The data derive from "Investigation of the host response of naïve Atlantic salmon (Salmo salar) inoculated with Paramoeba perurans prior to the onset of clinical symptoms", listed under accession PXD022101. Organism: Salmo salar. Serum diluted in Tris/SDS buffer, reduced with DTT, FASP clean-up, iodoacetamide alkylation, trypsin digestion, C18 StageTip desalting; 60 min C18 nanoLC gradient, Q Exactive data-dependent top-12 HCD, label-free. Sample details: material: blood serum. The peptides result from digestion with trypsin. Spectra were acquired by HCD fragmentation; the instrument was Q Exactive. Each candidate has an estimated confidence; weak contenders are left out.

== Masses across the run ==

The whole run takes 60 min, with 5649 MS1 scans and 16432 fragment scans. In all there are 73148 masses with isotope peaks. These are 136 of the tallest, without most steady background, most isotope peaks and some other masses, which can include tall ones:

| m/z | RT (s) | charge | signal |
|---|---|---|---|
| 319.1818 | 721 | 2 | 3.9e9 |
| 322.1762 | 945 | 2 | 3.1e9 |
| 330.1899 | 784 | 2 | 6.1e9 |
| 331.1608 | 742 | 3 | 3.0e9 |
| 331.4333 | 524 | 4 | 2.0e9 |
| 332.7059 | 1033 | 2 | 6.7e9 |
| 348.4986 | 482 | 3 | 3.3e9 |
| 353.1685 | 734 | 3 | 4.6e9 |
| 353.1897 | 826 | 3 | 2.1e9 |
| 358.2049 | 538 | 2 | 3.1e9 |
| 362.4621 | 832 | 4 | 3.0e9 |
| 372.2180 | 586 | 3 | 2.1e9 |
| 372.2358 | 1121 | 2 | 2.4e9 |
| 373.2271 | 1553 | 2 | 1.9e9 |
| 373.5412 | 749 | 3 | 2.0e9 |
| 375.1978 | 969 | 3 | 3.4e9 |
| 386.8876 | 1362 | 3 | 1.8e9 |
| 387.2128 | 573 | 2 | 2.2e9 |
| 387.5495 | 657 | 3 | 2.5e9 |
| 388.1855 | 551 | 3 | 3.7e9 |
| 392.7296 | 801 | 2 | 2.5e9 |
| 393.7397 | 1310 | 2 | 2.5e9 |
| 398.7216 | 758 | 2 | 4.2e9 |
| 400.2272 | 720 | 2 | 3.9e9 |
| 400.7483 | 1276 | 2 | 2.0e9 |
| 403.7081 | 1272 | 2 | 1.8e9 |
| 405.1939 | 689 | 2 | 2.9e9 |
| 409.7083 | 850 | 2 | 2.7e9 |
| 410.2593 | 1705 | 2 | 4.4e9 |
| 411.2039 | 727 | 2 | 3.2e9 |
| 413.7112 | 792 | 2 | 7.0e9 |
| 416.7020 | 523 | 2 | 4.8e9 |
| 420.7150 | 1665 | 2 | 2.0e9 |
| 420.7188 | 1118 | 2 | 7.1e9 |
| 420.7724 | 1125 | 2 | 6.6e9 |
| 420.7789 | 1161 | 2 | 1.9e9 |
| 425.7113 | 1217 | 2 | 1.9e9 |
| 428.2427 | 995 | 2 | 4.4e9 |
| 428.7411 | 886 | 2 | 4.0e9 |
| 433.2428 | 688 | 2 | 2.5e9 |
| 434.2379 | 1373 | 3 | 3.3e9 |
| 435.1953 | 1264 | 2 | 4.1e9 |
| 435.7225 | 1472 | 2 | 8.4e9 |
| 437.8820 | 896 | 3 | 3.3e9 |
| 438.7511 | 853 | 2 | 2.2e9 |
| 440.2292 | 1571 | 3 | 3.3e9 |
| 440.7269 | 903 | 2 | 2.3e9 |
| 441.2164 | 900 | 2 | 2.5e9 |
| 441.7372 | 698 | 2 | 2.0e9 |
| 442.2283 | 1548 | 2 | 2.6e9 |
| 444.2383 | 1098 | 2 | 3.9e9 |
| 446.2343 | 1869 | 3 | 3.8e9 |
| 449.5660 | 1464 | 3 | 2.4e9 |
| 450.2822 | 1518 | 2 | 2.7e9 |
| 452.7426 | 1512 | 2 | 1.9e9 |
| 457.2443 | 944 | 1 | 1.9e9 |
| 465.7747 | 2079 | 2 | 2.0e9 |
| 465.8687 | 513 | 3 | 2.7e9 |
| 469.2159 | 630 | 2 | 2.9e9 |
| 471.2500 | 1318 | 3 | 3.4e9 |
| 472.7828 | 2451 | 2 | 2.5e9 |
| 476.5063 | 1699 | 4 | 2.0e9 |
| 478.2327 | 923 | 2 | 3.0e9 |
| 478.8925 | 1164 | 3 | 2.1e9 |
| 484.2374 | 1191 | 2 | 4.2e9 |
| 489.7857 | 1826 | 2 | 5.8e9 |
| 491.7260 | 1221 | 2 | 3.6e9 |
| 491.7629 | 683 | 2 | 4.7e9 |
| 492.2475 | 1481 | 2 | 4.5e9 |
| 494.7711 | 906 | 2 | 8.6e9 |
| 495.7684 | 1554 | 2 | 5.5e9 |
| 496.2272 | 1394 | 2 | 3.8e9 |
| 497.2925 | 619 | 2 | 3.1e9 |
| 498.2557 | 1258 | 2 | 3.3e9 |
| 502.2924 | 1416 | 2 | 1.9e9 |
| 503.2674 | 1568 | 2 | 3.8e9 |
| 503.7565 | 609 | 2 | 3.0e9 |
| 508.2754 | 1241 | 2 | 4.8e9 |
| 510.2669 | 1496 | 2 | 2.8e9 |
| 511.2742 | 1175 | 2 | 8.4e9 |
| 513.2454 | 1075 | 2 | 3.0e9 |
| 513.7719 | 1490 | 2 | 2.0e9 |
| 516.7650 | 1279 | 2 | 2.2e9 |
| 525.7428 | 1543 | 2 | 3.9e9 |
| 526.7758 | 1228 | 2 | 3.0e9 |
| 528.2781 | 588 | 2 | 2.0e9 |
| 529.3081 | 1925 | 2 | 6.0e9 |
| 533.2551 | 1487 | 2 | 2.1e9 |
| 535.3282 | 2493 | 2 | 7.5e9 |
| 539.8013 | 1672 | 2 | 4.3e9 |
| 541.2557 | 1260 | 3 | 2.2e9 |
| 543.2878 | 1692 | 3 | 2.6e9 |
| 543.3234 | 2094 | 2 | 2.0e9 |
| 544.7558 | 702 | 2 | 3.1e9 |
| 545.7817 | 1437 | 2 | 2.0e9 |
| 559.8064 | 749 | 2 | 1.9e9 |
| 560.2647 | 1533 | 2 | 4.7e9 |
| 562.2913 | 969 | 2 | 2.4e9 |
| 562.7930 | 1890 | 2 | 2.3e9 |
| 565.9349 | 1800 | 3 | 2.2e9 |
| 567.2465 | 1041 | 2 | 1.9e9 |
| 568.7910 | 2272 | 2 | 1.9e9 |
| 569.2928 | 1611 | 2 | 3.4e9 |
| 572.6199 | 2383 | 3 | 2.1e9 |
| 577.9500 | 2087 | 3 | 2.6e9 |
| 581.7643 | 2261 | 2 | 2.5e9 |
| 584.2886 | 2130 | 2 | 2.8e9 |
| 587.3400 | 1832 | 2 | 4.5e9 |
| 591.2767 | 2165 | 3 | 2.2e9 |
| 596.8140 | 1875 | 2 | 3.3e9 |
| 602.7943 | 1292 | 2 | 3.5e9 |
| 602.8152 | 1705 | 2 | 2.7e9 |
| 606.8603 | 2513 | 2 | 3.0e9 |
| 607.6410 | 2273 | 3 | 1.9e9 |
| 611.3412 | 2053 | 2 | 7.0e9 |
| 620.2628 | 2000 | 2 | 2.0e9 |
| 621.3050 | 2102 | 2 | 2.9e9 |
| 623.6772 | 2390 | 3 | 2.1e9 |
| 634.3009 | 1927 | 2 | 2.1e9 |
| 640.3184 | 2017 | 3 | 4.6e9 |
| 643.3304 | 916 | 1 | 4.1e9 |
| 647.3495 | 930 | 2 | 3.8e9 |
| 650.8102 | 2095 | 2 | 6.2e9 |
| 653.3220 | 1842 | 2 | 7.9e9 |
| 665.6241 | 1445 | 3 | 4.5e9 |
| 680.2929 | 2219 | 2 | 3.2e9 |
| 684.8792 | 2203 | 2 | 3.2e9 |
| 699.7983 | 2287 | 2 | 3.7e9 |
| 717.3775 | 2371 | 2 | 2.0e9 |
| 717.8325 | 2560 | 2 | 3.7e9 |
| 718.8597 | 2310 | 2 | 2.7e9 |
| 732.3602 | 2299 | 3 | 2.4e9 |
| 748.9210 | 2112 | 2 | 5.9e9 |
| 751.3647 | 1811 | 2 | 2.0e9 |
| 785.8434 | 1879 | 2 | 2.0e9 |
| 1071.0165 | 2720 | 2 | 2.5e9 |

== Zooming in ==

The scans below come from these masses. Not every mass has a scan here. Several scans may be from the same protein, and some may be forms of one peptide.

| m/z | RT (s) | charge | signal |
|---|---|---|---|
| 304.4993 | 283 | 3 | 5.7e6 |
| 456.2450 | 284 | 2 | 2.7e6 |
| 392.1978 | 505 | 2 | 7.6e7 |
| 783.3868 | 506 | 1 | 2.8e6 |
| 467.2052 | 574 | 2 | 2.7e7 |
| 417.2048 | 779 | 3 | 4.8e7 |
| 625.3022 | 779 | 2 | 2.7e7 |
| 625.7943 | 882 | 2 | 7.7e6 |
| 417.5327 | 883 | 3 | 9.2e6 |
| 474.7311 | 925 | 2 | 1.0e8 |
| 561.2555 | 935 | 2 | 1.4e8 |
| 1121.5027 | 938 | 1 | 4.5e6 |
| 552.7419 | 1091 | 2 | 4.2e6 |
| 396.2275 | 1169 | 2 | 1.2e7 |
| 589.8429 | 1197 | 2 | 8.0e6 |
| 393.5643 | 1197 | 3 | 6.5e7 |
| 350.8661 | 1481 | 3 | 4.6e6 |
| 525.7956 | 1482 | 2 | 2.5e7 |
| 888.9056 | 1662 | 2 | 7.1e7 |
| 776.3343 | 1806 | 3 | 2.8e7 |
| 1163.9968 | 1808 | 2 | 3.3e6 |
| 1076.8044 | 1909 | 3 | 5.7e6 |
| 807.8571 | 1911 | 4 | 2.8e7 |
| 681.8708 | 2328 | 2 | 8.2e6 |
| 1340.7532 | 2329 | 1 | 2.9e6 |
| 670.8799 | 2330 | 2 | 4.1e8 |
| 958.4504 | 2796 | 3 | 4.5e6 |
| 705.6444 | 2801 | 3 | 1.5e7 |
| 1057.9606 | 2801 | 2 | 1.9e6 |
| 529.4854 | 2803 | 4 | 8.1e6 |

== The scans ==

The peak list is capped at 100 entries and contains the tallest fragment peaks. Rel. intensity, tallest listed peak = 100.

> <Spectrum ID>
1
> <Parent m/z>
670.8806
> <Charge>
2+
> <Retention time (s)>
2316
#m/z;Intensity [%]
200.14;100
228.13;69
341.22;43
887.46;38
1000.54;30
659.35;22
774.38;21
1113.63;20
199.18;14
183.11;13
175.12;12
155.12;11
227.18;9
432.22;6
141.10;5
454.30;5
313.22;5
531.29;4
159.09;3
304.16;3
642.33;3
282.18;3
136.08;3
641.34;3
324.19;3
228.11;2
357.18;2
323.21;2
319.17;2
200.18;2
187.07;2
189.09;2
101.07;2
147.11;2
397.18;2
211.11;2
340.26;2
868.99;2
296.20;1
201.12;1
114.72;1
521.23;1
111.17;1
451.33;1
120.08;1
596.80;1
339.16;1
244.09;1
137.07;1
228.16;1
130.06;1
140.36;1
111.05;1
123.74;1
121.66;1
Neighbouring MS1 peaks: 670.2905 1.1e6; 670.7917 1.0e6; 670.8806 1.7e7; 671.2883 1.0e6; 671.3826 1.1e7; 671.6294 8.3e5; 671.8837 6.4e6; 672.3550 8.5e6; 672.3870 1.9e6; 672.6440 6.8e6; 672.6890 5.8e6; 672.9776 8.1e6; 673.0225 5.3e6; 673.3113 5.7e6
Peptide call: NILILDQVQER
Confidence: confident
Competing matches: none found
Interpreted peaks: 101.07: imm(Q), 175.12: y1, 199.18: int. IL-CO, 200.14: a2, 211.11: b2-NH3, 227.18: int. IL, 228.13: b2, 244.09: int. DQ, 304.16: y2, 313.22: a3, 323.21: b3-H2O, 324.19: b3-NH3, 340.26: int. ILI, 341.22: b3, 357.18: int. LDQ, 432.22: y3, 454.30: b4, 531.29: y4, 641.34: y5-H2O, 659.35: y5, 774.38: y6, 887.46: y7, 1000.54: y8, 1113.63: y9

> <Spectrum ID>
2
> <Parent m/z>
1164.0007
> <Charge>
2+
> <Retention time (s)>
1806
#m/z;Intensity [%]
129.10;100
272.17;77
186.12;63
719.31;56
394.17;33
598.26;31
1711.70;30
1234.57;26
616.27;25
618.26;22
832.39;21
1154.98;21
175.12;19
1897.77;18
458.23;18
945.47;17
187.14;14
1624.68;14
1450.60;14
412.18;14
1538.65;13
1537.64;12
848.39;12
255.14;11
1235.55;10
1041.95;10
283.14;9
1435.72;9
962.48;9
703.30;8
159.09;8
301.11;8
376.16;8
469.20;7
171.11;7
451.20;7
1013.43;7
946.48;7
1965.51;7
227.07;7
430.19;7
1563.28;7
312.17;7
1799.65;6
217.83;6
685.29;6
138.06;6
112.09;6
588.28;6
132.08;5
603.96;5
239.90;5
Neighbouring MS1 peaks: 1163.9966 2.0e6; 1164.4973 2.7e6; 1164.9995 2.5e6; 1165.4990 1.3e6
Peptide call: EDGKWSSSTDC(+57.02)ELITC(+57.02)GEPR
Confidence: confident
Competing matches: none found
Interpreted peaks: 112.09: imm(R-NH3), 159.09: imm(W), 175.12: y1, 186.12: int. GK, 227.07: b2-H2O, 255.14: y2-NH3, 272.17: y2, 412.18: b4-H2O, 430.19: b4, 458.23: y4, 598.26: b5-H2O, 616.27: b5, 618.26: y5, 685.29: b6-H2O, 703.30: b6, 719.31: y6, 832.39: y7, 945.47: y8, 1041.95: y18++, 1154.98: parent-H2O++, 1234.57: y10, 1450.60: y12, 1537.64: y13, 1538.65: y13 isotope, 1624.68: y14, 1711.70: y15, 1897.77: y16

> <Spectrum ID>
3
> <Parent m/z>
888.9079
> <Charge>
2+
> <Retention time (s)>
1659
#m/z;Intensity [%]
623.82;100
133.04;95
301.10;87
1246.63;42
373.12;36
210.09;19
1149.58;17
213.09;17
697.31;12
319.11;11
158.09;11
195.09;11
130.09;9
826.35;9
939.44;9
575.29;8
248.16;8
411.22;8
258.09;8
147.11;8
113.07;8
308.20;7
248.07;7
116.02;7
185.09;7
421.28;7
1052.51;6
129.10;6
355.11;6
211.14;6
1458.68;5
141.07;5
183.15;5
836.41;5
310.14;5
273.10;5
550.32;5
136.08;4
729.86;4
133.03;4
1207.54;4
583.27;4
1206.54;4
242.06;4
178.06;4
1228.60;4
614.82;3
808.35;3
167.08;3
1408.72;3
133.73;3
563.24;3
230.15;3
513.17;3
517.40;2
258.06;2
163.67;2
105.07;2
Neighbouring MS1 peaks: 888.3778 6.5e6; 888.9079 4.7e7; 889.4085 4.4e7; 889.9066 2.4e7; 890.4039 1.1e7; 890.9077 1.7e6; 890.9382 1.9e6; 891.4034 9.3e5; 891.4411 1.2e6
Peptide call: ASC(+57.02)PDPPIIENGDYTK
Confidence: confident
Competing matches: none found
Interpreted peaks: 129.10: y1-H2O, 130.09: y1-NH3, 133.04: imm(C(cam)), 136.08: imm(Y), 141.07: b2-H2O, 147.11: y1, 183.15: int. PI-CO, 185.09: int. PD-CO, 211.14: int. PI, 213.09: int. PD, 230.15: y2-H2O, 248.07: int. SC(+57.02), 248.16: y2, 258.09: int. C(+57.02)P, 301.10: b3-H2O, 308.20: int. PPI, 310.14: int. PDP, 319.11: b3, 373.12: int. C(+57.02)PD, 411.22: y3, 421.28: int. PPII, 513.17: b5-H2O, 550.32: int. PPIIE, 575.29: y10++, 583.27: y5, 614.82: y11-H2O++, 623.82: y11++, 697.31: y6, 729.86: y13++, 808.35: y7-H2O, 826.35: y7, 939.44: y8, 1052.51: y9, 1149.58: y10, 1228.60: y11-H2O, 1246.63: y11, 1458.68: y13

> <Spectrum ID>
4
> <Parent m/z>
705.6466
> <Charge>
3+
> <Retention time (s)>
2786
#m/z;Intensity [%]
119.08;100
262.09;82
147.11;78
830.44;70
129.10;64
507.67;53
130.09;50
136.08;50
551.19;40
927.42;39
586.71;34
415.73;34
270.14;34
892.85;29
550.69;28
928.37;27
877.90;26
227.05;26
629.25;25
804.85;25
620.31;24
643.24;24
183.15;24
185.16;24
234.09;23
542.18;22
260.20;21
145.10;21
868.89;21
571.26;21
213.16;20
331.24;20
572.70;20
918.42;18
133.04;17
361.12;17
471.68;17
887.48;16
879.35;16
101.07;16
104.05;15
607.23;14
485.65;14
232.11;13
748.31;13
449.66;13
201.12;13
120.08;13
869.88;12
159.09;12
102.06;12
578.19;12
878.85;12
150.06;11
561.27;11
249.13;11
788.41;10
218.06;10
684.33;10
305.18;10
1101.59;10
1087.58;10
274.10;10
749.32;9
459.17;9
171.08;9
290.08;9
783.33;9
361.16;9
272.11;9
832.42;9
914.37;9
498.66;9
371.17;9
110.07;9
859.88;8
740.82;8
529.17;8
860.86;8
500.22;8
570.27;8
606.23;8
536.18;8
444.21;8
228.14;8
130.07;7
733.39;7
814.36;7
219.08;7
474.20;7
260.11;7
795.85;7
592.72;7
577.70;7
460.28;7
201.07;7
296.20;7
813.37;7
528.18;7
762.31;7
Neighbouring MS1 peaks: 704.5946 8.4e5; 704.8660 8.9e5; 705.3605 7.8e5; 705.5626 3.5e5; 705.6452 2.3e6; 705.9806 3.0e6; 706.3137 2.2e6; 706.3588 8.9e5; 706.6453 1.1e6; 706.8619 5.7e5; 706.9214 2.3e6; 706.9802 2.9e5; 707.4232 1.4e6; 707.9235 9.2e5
Peptide call: TC(+57.02)VEQGWDSALPIC(+57.02)EALK with a potassium ion in place of a proton (+37.956 Da); the site is not settled
Confidence: fairly confident
Competing matches: none found
Interpreted peaks: 101.07: imm(Q), 102.06: imm(E), 129.10: y1-H2O, 130.09: y1-NH3, 133.04: imm(C(cam)), 147.11: y1, 159.09: imm(W), 234.09: a2, 260.20: y2, 262.09: b2, 331.24: y3, 361.12: int. C(+57.02)EA, 361.16: b3, 371.17: int. PIC(+57.02), 415.73: y7++, 460.28: y4, 474.20: int. IC(+57.02)EA, 500.22: int. PIC(+57.02)E, 571.26: int. PIC(+57.02)EA, 620.31: y5, 733.39: y6, 740.82: y13-NH3++, 804.85: y14-NH3++, 813.37: y14++, 830.44: y7, 868.89: y15-H2O++, 877.90: y15++, 918.42: y16-H2O++, 927.42: y16++, 1101.59: y10

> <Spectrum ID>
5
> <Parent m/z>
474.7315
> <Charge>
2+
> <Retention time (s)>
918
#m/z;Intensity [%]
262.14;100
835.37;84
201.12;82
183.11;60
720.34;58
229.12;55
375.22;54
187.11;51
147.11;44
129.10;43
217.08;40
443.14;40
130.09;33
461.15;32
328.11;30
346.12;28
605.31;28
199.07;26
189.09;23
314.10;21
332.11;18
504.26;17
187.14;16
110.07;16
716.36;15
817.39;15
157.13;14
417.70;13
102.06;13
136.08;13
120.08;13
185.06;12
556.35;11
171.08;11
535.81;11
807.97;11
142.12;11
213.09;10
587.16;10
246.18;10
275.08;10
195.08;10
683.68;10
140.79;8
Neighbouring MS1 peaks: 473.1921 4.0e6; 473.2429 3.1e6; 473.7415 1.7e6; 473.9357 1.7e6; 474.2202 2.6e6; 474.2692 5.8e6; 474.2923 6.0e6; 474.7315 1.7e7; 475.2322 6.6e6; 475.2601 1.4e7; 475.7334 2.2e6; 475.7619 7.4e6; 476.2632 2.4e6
Peptide call: LDDTEIDK
Confidence: confident
Competing matches: none found
Interpreted peaks: 102.06: imm(E), 129.10: y1-H2O, 130.09: y1-NH3, 147.11: y1, 189.09: int. DT-CO, 199.07: int. DT-H2O, 201.12: a2, 217.08: int. DT, 229.12: b2, 262.14: y2, 314.10: int. DDT-H2O, 328.11: int. DTE-H2O, 332.11: int. DDT, 346.12: int. DTE, 375.22: y3, 461.15: int. DDTE, 504.26: y4, 605.31: y5, 720.34: y6, 835.37: y7

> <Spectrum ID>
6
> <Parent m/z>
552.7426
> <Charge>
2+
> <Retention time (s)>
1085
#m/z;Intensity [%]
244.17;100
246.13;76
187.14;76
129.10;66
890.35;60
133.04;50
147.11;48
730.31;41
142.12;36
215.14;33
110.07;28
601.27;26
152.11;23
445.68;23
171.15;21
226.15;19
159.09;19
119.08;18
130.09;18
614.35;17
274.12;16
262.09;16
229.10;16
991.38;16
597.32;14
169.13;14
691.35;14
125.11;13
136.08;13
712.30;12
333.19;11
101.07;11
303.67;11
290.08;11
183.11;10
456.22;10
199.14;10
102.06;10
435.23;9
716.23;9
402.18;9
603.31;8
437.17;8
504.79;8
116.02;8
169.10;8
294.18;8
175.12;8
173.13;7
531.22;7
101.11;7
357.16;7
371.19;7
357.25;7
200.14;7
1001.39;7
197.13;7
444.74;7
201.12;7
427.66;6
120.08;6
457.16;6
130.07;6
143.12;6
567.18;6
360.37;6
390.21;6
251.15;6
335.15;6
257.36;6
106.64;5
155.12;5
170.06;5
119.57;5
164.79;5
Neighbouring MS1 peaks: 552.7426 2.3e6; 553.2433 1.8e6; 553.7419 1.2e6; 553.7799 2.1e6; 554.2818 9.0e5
Peptide call: LTC(+57.02)EN(-17.03)GNWK
Confidence: doubtful
Competing matches: LTC(+57.02)ENGN(-17.03)WK, doubtful
The doubt is over which residue is modified.
Interpreted peaks for the first candidate: 101.11: imm(K), 102.06: imm(E), 129.10: y1-H2O, 130.09: y1-NH3, 133.04: imm(C(cam)), 147.11: y1, 159.09: imm(W), 187.14: a2, 197.13: b2-H2O, 215.14: b2, 333.19: y2, 357.16: b3-H2O, 437.17: y7-NH3++, 445.68: y7++, 601.27: y5, 712.30: y6-H2O, 730.31: y6, 890.35: y7

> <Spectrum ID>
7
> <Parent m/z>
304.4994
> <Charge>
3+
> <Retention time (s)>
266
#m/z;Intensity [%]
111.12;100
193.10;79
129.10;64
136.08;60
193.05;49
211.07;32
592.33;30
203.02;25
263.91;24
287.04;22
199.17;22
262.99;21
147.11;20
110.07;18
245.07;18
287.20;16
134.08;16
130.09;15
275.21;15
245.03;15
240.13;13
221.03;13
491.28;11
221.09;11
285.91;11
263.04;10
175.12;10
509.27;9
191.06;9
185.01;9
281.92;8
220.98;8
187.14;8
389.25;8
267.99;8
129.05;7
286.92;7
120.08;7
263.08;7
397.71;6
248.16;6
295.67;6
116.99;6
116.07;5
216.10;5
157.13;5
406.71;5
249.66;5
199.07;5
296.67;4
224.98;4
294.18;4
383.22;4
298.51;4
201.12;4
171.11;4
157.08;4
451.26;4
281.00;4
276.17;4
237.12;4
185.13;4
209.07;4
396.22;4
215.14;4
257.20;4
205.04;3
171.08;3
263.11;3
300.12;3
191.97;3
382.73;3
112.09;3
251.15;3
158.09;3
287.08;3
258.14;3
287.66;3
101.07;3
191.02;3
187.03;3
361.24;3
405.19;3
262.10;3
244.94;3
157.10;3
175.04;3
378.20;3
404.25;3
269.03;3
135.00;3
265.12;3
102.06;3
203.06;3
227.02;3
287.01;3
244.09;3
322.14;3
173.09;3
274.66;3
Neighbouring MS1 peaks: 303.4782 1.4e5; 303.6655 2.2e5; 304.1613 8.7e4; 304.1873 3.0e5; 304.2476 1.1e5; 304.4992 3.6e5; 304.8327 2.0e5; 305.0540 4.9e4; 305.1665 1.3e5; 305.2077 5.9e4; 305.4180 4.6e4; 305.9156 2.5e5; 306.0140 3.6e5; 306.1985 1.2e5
Peptide call: VGYTSEKK
Confidence: confident
Competing matches: none found
Interpreted peaks: 102.06: imm(E), 129.10: a2, 130.09: y1-NH3, 136.08: imm(Y), 147.11: y1, 157.10: b2, 257.20: y2-H2O, 275.21: y2, 287.66: y5-H2O++, 296.67: y5++, 322.14: int. GYT, 378.20: y6++, 397.71: y7-H2O++, 404.25: y3, 406.71: y7++, 491.28: y4, 592.33: y5

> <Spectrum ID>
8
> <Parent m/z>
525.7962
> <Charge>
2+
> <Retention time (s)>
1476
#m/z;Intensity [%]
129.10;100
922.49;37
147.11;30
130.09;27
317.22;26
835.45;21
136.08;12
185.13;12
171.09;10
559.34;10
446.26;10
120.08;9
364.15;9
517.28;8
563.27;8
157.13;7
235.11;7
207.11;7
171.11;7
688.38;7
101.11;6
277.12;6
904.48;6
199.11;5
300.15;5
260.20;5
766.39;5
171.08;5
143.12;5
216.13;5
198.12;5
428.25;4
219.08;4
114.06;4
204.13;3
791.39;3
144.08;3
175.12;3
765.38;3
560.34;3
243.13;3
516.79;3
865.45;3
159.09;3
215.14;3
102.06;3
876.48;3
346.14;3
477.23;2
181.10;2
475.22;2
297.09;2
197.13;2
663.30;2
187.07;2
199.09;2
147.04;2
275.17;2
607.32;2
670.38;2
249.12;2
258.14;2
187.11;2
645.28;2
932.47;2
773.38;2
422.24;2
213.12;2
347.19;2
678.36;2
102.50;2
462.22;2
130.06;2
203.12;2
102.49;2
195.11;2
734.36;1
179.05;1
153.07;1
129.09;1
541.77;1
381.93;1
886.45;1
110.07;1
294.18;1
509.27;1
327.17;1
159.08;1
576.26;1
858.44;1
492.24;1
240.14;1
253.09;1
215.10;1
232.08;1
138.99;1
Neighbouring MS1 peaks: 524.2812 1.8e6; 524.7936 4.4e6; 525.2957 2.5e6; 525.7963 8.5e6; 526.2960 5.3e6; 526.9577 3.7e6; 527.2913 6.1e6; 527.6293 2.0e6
Peptide call: KSFEIEGLK
Confidence: confident
Competing matches: none found
Interpreted peaks: 101.11: a1, 102.06: imm(E), 120.08: imm(F), 129.10: y1-H2O, 130.09: y1-NH3, 143.12: int. GL-CO, 147.11: y1, 159.08: int. EG-CO, 171.11: int. GL, 187.07: int. EG, 198.12: b2-H2O, 199.11: b2-NH3, 207.11: int. SF-CO, 215.14: int. EI-CO, 216.13: b2, 235.11: int. SF, 243.13: int. EI, 249.12: int. FE-CO, 260.20: y2, 277.12: int. FE, 300.15: int. IEG, 317.22: y3, 346.14: int. SFE-H2O, 364.15: int. SFE, 428.25: y4-H2O, 446.26: y4, 475.22: b4-NH3, 477.23: int. SFEI, 516.79: parent-H2O++, 517.28: parent-NH3++, 559.34: y5, 670.38: y6-H2O, 688.38: y6, 734.36: b6, 773.38: b7-H2O, 791.39: b7, 835.45: y7, 876.48: a8, 904.48: b8, 922.49: y8

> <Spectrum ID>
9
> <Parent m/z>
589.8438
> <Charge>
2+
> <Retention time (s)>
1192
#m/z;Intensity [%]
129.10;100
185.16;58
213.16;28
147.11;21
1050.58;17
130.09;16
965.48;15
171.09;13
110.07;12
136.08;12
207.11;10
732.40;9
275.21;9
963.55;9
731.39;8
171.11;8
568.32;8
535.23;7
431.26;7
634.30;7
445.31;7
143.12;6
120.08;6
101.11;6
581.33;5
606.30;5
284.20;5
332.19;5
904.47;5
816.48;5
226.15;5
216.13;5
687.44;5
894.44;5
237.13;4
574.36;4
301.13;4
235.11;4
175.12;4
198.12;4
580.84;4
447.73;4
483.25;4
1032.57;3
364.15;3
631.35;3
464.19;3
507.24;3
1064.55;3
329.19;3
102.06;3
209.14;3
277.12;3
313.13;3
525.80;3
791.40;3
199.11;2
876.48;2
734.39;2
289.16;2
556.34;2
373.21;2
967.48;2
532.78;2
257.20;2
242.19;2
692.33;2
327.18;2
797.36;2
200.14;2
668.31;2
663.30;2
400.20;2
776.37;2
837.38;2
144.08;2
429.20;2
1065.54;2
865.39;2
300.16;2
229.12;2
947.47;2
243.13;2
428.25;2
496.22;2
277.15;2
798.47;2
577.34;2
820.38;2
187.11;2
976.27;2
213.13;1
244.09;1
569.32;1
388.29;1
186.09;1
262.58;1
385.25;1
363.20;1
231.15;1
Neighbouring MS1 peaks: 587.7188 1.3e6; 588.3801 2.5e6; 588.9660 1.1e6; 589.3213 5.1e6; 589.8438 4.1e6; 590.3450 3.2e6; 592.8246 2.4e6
Relative to scan 8, the neutral mass is about 128.10 Da heavier. Recurring here: that scan's b2, b7, b8 and y1. Moved by the same mass: that scan's y2 to 388.29 (y3 here), y3 to 445.31 (y4 here), y4 to 574.36 (y5 here), y5 to 687.44 (y6 here), y6 to 816.48 (y7 here).
Peptide call: KSFEIEGLKK
Confidence: confident
Competing matches: none found
Interpreted peaks: 101.11: a1, 102.06: imm(E), 120.08: imm(F), 129.10: y1-H2O, 130.09: y1-NH3, 147.11: y1, 198.12: b2-H2O, 199.11: b2-NH3, 216.13: b2, 257.20: y2-H2O, 275.21: y2, 300.16: int. IEG, 363.20: b3, 364.15: int. SFE, 388.29: y3, 428.25: int. EGLK, 429.20: int. EIEG, 445.31: y4, 525.80: y9++, 556.34: y5-H2O, 574.36: y5, 580.84: parent-H2O++, 581.33: parent-NH3++, 687.44: y6, 791.40: b7, 798.47: y7-H2O, 816.48: y7, 876.48: a8, 904.47: b8, 963.55: y8, 1032.57: b9, 1050.58: y9
Likely also present: IVAYYHVGQK, charge 2, m/z 589.32; its peaks: 213.16: b2, 284.20: b3, 332.19: y3, 431.26: y4, 568.32: y5, 731.39: y6, 965.48: y8, 1064.55: y9

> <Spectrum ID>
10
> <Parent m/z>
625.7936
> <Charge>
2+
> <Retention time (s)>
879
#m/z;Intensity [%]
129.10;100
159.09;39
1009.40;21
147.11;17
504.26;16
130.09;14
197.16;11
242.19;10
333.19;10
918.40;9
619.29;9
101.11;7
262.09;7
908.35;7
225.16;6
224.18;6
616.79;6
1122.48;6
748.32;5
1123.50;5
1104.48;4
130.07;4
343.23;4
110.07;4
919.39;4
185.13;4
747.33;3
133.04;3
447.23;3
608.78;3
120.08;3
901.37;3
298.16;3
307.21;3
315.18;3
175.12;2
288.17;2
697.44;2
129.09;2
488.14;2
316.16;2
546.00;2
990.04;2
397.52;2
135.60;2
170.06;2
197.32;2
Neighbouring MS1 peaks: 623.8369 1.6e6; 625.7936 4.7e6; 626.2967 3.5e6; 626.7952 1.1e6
Peptide call: KLTC(+57.02)EN(+0.98)GNWK
Confidence: confident
Competing matches: none found
Interpreted peaks: 101.11: a1, 129.10: y1-H2O, 130.09: y1-NH3, 133.04: imm(C(cam)), 147.11: y1, 159.09: imm(W), 224.18: b2-H2O, 225.16: b2-NH3, 242.19: b2, 262.09: int. TC(+57.02), 315.18: y2-H2O, 316.16: y2-NH3, 333.19: y2, 343.23: b3, 447.23: y3, 504.26: y4, 616.79: parent-H2O++, 619.29: y5, 747.33: b6, 748.32: y6, 901.37: b8-NH3, 908.35: y7, 918.40: b8, 1009.40: y8, 1104.48: b9, 1122.48: y9

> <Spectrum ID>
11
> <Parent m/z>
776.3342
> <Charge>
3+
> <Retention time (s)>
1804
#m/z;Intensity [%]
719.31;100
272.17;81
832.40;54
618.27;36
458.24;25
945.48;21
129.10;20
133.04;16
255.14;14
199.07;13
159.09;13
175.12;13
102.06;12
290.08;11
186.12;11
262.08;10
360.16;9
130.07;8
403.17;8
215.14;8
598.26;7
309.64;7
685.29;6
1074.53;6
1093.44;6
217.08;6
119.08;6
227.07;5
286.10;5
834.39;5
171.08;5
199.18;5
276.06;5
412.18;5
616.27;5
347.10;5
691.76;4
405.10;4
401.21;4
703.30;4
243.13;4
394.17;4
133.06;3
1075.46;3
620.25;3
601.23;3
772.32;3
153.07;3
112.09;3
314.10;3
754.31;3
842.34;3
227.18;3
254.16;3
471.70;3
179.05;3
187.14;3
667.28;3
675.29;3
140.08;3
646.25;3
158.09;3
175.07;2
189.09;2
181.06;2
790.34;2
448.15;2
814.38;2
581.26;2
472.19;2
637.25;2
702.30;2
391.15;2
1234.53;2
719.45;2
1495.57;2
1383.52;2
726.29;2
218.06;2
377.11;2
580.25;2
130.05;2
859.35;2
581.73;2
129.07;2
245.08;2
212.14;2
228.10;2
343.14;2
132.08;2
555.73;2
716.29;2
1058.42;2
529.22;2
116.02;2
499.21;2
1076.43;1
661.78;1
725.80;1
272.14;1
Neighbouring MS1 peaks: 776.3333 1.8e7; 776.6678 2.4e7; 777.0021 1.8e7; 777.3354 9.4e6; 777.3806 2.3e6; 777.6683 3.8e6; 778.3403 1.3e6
The same neutral mass as scan 2, at another charge and at about the same time. Recurring here: that scan's b6, y1, y2, y4, y5, y6, y7 and y8.
Peptide call: EDGKWSSSTDC(+57.02)ELITC(+57.02)GEPR
Confidence: confident
Competing matches: none found
Interpreted peaks: 102.06: a1, 112.09: imm(R-NH3), 133.04: imm(C(cam)), 158.09: y1-NH3, 159.09: imm(W), 171.08: int. ST-H2O, 175.07: int. SS, 175.12: y1, 186.12: int. GK, 187.14: int. IT-CO, 189.09: int. ST, 199.18: int. LI-CO, 215.14: int. IT, 217.08: a2, 218.06: int. C(+57.02)G, 227.07: b2-H2O, 227.18: int. LI, 243.13: int. EL, 245.08: b2, 254.16: y2-H2O, 255.14: y2-NH3, 262.08: int. TC(+57.02), 272.17: y2, 276.06: int. DC(+57.02), 290.08: int. C(+57.02)E, 309.64: y5++, 347.10: int. C(+57.02)GE, 360.16: y6++, 377.11: int. TDC(+57.02), 391.15: int. SSTD, 401.21: y3, 403.17: int. C(+57.02)EL, 405.10: int. DC(+57.02)E, 412.18: b4-H2O, 448.15: int. TC(+57.02)GE, 458.24: y4, 598.26: b5-H2O, 601.23: y5-NH3, 616.27: b5, 618.27: y5, 675.29: y11++, 685.29: b6-H2O, 691.76: b12++, 702.30: y6-NH3, 703.30: b6, 719.31: y6, 772.32: b7-H2O, 790.34: b7, 814.38: y7-H2O, 832.40: y7, 859.35: b8-H2O, 945.48: y8, 1074.53: y9, 1076.43: b10-NH3, 1093.44: b10, 1234.53: y10, 1495.57: b13

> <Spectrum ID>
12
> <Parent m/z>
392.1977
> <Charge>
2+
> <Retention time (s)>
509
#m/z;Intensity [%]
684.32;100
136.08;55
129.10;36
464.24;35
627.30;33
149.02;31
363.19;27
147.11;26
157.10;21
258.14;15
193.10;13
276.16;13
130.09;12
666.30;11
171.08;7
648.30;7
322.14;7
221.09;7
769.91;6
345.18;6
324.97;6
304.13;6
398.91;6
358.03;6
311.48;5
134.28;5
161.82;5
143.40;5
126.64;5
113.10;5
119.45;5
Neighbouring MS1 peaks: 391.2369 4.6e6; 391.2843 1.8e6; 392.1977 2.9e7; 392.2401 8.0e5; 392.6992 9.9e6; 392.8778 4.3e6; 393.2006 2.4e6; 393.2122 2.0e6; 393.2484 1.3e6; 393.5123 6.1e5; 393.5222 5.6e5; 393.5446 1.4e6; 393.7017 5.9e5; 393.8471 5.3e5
Relative to scan 7, the neutral mass is about 128.10 Da lighter. Shared peaks include that scan's b2 and y1. Shifted by that mass: that scan's y3 to 276.16 (y2 here), y4 to 363.19 (y3 here), y5 to 464.24 (y4 here).
Peptide call: VGYTSEK
Confidence: confident
Competing matches: none found
Interpreted peaks: 129.10: a2, 130.09: y1-NH3, 136.08: imm(Y), 147.11: y1, 157.10: b2, 193.10: int. GY-CO, 221.09: int. GY, 258.14: y2-H2O, 276.16: y2, 322.14: int. GYT, 345.18: y3-H2O, 363.19: y3, 464.24: y4, 627.30: y5, 666.30: y6-H2O, 684.32: y6

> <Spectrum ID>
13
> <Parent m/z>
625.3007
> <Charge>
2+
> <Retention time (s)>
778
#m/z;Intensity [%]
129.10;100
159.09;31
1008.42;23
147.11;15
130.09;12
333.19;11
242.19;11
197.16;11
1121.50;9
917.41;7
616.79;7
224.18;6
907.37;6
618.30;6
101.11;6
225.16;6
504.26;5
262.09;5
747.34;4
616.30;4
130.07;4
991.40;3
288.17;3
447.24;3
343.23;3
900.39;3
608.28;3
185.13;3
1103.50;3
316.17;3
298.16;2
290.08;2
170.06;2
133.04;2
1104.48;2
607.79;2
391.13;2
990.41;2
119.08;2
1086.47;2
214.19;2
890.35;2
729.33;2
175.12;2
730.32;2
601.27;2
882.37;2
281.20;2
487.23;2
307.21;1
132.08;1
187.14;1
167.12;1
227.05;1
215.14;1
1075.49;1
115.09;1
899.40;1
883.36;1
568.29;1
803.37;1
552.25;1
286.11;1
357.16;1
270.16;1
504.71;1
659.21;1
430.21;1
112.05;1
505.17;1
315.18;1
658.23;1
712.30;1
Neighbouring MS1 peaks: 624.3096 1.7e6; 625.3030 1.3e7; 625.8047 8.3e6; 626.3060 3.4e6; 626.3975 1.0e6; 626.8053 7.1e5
Relative to scan 10, the neutral mass is about 0.99 Da lighter. Shared peaks include that scan's b2, b3, y1, y2, y3 and y4. Shifted by that mass: that scan's b8 to 917.41, b9 to 1103.50, y5 to 618.30, y6 to 747.34, y7 to 907.37.
Peptide call: KLTC(+57.02)ENGNWK
Confidence: confident
Competing matches: none found
Interpreted peaks: 101.11: a1, 129.10: y1-H2O, 130.09: y1-NH3, 133.04: imm(C(cam)), 147.11: y1, 159.09: imm(W), 187.14: int. LT-CO, 214.19: a2, 215.14: int. LT, 224.18: b2-H2O, 225.16: b2-NH3, 242.19: b2, 262.09: int. TC(+57.02), 286.11: int. NGN, 290.08: int. C(+57.02)E, 315.18: y2-H2O, 316.17: y2-NH3, 333.19: y2, 343.23: b3, 391.13: int. TC(+57.02)E, 430.21: y3-NH3, 447.24: y3, 487.23: y4-NH3, 504.26: y4, 504.71: y8++, 505.17: int. TC(+57.02)EN, 552.25: b9++, 601.27: y5-NH3, 616.30: parent-H2O++, 616.79: parent-NH3++, 618.30: y5, 729.33: b6-NH3, 730.32: y6-NH3, 747.34: y6, 803.37: b7, 890.35: y7-NH3, 899.40: b8-H2O, 900.39: b8-NH3, 907.37: y7, 917.41: b8, 990.41: y8-H2O, 991.40: y8-NH3, 1008.42: y8, 1075.49: a9, 1086.47: b9-NH3, 1103.50: b9, 1104.48: y9-NH3, 1121.50: y9

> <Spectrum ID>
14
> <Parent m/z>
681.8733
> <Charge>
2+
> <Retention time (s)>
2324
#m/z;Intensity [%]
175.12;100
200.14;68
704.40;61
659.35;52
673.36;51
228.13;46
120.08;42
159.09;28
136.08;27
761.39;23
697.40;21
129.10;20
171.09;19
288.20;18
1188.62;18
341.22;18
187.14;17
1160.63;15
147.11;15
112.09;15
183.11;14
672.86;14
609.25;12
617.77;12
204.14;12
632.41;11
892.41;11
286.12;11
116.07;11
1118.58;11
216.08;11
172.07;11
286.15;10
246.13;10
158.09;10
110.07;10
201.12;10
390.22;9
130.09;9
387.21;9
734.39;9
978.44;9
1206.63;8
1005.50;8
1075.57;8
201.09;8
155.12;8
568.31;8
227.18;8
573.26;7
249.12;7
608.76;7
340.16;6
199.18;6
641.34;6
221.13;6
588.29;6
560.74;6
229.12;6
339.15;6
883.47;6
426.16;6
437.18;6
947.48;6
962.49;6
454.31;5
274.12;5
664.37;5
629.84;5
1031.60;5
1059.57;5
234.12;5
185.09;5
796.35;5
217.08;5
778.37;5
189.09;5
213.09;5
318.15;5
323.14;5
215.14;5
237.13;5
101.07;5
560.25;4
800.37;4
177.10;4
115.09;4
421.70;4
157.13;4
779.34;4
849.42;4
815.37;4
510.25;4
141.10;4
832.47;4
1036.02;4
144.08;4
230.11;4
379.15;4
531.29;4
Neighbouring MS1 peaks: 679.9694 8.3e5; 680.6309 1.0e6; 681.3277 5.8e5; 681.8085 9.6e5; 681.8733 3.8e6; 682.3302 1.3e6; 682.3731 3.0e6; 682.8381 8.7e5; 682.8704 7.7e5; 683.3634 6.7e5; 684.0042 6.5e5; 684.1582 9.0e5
Compared with scan 1, the neutral mass is about 21.99 Da heavier. Recurring here: scan 1's b2, b3, b4, y1, y4 and y5. Moved by the same mass: scan 1's y6 to 796.35.
Peptide call: NILILDQVQER with a sodium ion in place of a proton (+21.982 Da); the site is not settled
Confidence: fairly confident
Competing matches: none found
Interpreted peaks: 101.07: imm(Q), 112.09: imm(R-NH3), 158.09: y1-NH3, 175.12: y1, 199.18: int. IL-CO, 200.14: a2, 227.18: int. IL, 228.13: b2, 286.15: y2-H2O, 341.22: b3, 454.31: b4, 531.29: y4, 568.31: y9++, 641.34: y5-H2O, 659.35: y5, 672.86: parent-H2O++, 673.36: parent-NH3++, 704.40: b6, 779.34: y6-NH3, 796.35: y6, 832.47: b7, 892.41: y7-NH3, 1005.50: y8-NH3, 1059.57: b9, 1118.58: y9-NH3, 1160.63: a10, 1188.62: b10

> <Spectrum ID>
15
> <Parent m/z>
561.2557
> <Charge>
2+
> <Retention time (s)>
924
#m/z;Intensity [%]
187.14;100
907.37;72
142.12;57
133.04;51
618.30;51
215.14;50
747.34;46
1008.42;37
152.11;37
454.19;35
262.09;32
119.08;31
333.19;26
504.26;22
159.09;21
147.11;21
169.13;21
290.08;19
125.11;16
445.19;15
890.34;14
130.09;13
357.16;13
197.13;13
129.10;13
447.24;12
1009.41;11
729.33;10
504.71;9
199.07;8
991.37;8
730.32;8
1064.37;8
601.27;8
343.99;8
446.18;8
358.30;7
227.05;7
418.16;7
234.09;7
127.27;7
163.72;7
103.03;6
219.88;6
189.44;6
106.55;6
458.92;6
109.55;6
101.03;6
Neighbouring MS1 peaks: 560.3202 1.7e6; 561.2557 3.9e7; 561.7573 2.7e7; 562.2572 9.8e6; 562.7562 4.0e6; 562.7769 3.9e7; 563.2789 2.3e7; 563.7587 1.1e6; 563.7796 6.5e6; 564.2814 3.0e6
Against scan 13, this peptide measures about 128.09 Da lighter. Recurring here: scan 13's y2, y3, y4, y5, y6, y7, y8 and y8++. Shifted by that mass: scan 13's b3 to 215.14 (b2 here).
Peptide call: LTC(+57.02)ENGNWK
Confidence: confident
Competing matches: none found
Interpreted peaks: 129.10: y1-H2O, 130.09: y1-NH3, 133.04: imm(C(cam)), 147.11: y1, 159.09: imm(W), 187.14: a2, 197.13: b2-H2O, 215.14: b2, 234.09: int. TC(+57.02)-CO, 262.09: int. TC(+57.02), 290.08: int. C(+57.02)E, 333.19: y2, 357.16: b3-H2O, 445.19: y7-H2O++, 447.24: y3, 454.19: y7++, 504.26: y4, 504.71: y8++, 601.27: y5-NH3, 618.30: y5, 729.33: y6-H2O, 730.32: y6-NH3, 747.34: y6, 890.34: y7-NH3, 907.37: y7, 1008.42: y8

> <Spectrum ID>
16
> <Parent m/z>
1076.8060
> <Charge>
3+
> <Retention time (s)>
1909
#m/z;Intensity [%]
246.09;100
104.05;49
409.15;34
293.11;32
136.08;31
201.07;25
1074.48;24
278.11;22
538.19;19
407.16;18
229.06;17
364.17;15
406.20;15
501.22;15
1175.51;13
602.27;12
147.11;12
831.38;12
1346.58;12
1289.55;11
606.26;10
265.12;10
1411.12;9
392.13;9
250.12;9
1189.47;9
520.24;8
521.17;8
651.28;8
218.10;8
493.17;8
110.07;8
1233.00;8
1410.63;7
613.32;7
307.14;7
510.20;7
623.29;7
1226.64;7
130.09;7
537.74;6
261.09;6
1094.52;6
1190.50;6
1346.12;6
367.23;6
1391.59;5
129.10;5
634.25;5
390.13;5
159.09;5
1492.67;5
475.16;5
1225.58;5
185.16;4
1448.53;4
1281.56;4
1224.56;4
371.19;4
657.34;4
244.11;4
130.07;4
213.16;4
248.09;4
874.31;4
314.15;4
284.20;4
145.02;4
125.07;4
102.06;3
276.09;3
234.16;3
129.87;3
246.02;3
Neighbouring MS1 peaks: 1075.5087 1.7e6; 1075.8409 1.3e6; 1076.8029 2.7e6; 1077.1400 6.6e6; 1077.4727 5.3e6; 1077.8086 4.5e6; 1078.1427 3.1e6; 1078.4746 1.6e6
Peptide call: MNYELLDSNARPTATC(+57.02)TTN(+0.98)GWTQTHGC(+57.02)K
Confidence: fairly confident
Competing matches: none found
Interpreted peaks: 102.06: imm(E), 104.05: imm(M), 110.07: imm(H), 129.10: y1-H2O, 130.09: y1-NH3, 136.08: imm(Y), 147.11: y1, 159.09: imm(W), 218.10: a2, 229.06: b2-NH3, 244.11: int. GW, 246.09: b2, 250.12: int. NY-CO, 265.12: int. YE-CO, 278.11: int. NY, 293.11: int. YE, 307.14: y2, 364.17: y3, 371.19: int. PTAT, 392.13: b3-NH3, 406.20: int. YEL, 407.16: int. NYE, 409.15: b3, 501.22: y4, 510.20: a4, 520.24: int. NYEL, 521.17: b4-NH3, 537.74: y9++, 538.19: b4, 602.27: y5, 623.29: a5, 634.25: b5-NH3, 651.28: b5, 831.38: y7, 1074.48: y9, 1175.51: y21++, 1190.50: b21-H2O++, 1346.12: y24++, 1391.59: y12, 1410.63: y25++

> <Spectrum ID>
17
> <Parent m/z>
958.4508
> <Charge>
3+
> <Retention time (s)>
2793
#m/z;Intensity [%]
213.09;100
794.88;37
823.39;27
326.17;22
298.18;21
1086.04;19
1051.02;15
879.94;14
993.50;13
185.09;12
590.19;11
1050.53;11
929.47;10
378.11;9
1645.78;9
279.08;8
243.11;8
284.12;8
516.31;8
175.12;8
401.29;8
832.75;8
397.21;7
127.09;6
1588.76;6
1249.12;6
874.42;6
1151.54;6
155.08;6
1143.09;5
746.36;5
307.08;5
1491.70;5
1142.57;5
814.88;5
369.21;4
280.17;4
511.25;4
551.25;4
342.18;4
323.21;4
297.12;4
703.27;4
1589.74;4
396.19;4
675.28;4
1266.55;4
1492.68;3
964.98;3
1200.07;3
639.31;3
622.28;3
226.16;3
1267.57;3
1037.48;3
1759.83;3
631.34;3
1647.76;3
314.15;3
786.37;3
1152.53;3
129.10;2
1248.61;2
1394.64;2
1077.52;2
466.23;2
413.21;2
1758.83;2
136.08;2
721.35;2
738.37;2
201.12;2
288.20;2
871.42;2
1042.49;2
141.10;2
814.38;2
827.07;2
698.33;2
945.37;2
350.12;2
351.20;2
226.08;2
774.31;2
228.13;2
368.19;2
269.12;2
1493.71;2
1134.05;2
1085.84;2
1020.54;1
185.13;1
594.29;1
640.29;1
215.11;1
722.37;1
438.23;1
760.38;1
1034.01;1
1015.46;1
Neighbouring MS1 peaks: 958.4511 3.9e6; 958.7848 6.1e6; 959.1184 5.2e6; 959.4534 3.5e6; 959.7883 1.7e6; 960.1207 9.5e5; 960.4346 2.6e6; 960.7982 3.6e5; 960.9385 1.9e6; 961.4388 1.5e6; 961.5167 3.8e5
Peptide call: C(+39.99)YAPDIANGAVIGPPKDNYNEDDILR
Confidence: leaning
Competing matches: none found
Interpreted peaks: 127.09: int. GP-CO, 136.08: imm(Y), 155.08: int. GP, 175.12: y1, 185.09: int. PD-CO, 185.13: int. IA, 213.09: int. PD, 226.16: int. PK, 228.13: int. GAV, 243.11: int. ANG, 279.08: a2, 284.12: int. APD, 288.20: y2, 307.08: b2, 314.15: int. ANGA, 323.21: int. PPK, 326.17: int. PDI, 342.18: int. NGAV, 350.12: a3, 378.11: b3, 397.21: int. APDI, 401.29: y3, 438.23: int. PPKD, 511.25: int. PDIAN, 516.31: y4, 590.19: b5, 631.34: y5, 675.28: a6, 703.27: b6, 746.36: y12++, 760.38: y6, 774.31: b7, 786.37: y13-NH3++, 794.88: y13++, 814.38: y14-H2O++, 814.88: y14-NH3++, 823.39: y14++, 832.75: y23+++, 871.42: y15-NH3++, 874.42: y7, 879.94: y15++, 929.47: y16++, 945.37: b9, 964.98: y17++, 993.50: y18++, 1037.48: y8, 1050.53: y19++, 1077.52: y20-NH3++, 1086.04: y20++, 1134.05: y21-NH3++, 1142.57: y21++, 1151.54: y9, 1248.61: y23++, 1249.12: y23++ isotope, 1266.55: y10, 1267.57: b13-H2O, 1394.64: y11, 1491.70: y12, 1588.76: y13, 1645.78: y14

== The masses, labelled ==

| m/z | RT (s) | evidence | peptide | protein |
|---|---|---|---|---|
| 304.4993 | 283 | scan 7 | VGYTSEKK | Complement factor H (A0ABM3CBC1) |
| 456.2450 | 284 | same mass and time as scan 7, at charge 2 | VGYTSEKK | Complement factor H (A0ABM3CBC1) |
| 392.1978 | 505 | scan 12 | VGYTSEK | Complement factor H (A0ABM3CBC1) |
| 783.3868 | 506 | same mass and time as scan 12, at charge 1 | VGYTSEK | Complement factor H (A0ABM3CBC1) |
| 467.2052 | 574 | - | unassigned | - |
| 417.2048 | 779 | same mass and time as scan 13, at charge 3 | KLTC(+57.02)ENGNWK | Complement factor H (A0ABM3CBC1) |
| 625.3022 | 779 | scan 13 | KLTC(+57.02)ENGNWK | Complement factor H (A0ABM3CBC1) |
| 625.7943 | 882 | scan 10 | KLTC(+57.02)EN(+0.98)GNWK | Complement factor H (A0ABM3CBC1) |
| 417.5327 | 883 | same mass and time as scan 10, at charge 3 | KLTC(+57.02)EN(+0.98)GNWK | Complement factor H (A0ABM3CBC1) |
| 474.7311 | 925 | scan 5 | LDDTEIDK | Complement factor H (A0ABM3CBC1) |
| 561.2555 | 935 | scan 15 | LTC(+57.02)ENGNWK | Complement factor H (A0ABM3CBC1) |
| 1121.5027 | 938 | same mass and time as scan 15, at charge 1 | LTC(+57.02)ENGNWK | Complement factor H (A0ABM3CBC1) |
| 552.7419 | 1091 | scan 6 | LTC(+57.02)EN(-17.03)GNWK (only a guess) | Complement factor H (A0ABM3CBC1), if the peptide is right |
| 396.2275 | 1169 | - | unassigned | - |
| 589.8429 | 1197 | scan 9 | KSFEIEGLKK | Complement factor H (A0ABM3CBC1) |
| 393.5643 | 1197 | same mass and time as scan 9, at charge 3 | KSFEIEGLKK | Complement factor H (A0ABM3CBC1) |
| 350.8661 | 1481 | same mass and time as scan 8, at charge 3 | KSFEIEGLK | Complement factor H (A0ABM3CBC1) |
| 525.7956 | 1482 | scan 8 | KSFEIEGLK | Complement factor H (A0ABM3CBC1) |
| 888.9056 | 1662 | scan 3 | ASC(+57.02)PDPPIIENGDYTK | Complement factor H (A0ABM3CBC1) |
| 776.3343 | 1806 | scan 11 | EDGKWSSSTDC(+57.02)ELITC(+57.02)GEPR | Complement factor H (A0ABM3CBC1) |
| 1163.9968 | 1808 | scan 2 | EDGKWSSSTDC(+57.02)ELITC(+57.02)GEPR | Complement factor H (A0ABM3CBC1) |
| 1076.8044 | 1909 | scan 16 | MNYELLDSNARPTATC(+57.02)TTN(+0.98)GWTQTHGC(+57.02)K | Complement factor H (A0ABM3CBC1) |
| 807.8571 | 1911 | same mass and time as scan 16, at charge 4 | MNYELLDSNARPTATC(+57.02)TTN(+0.98)GWTQTHGC(+57.02)K | Complement factor H (A0ABM3CBC1) |
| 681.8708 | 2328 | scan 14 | NILILDQVQER, carrying a sodium ion in place of a proton (+21.982 Da) at an undetermined site | Complement factor H (A0ABM3CBC1) |
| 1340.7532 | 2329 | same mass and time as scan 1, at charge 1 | NILILDQVQER | Complement factor H (A0ABM3CBC1) |
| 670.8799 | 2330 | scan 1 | NILILDQVQER | Complement factor H (A0ABM3CBC1) |
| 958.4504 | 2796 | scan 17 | C(+39.99)YAPDIANGAVIGPPKDNYNEDDILR (uncertain) | Complement factor H (A0ABM3CBC1), if the peptide is right |
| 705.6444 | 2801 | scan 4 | TC(+57.02)VEQGWDSALPIC(+57.02)EALK with a potassium ion in place of a proton (+37.956 Da); the site is not settled | Complement factor H (A0ABM3CBC1) |
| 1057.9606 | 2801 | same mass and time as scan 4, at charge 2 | TC(+57.02)VEQGWDSALPIC(+57.02)EALK with a potassium ion in place of a proton (+37.956 Da) (unlocalised) | Complement factor H (A0ABM3CBC1) |
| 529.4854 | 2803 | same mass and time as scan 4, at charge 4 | TC(+57.02)VEQGWDSALPIC(+57.02)EALK + a potassium ion in place of a proton (+37.956 Da) (site open) | Complement factor H (A0ABM3CBC1) |

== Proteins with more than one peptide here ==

- Scans 1, 2, 3, 4, 5, 7, 8, 9, 10, 11, 12, 13, 14, 15 and 16: 12 peptides of Complement factor H (LOC106595673, A0ABM3CBC1). These scans cover residues 44-51, 130-147, 321-340, 424-451, 550-557, 611-629, 648-658 and 695-710 of its 825 residues. Scans 6 and 17 may belong here too.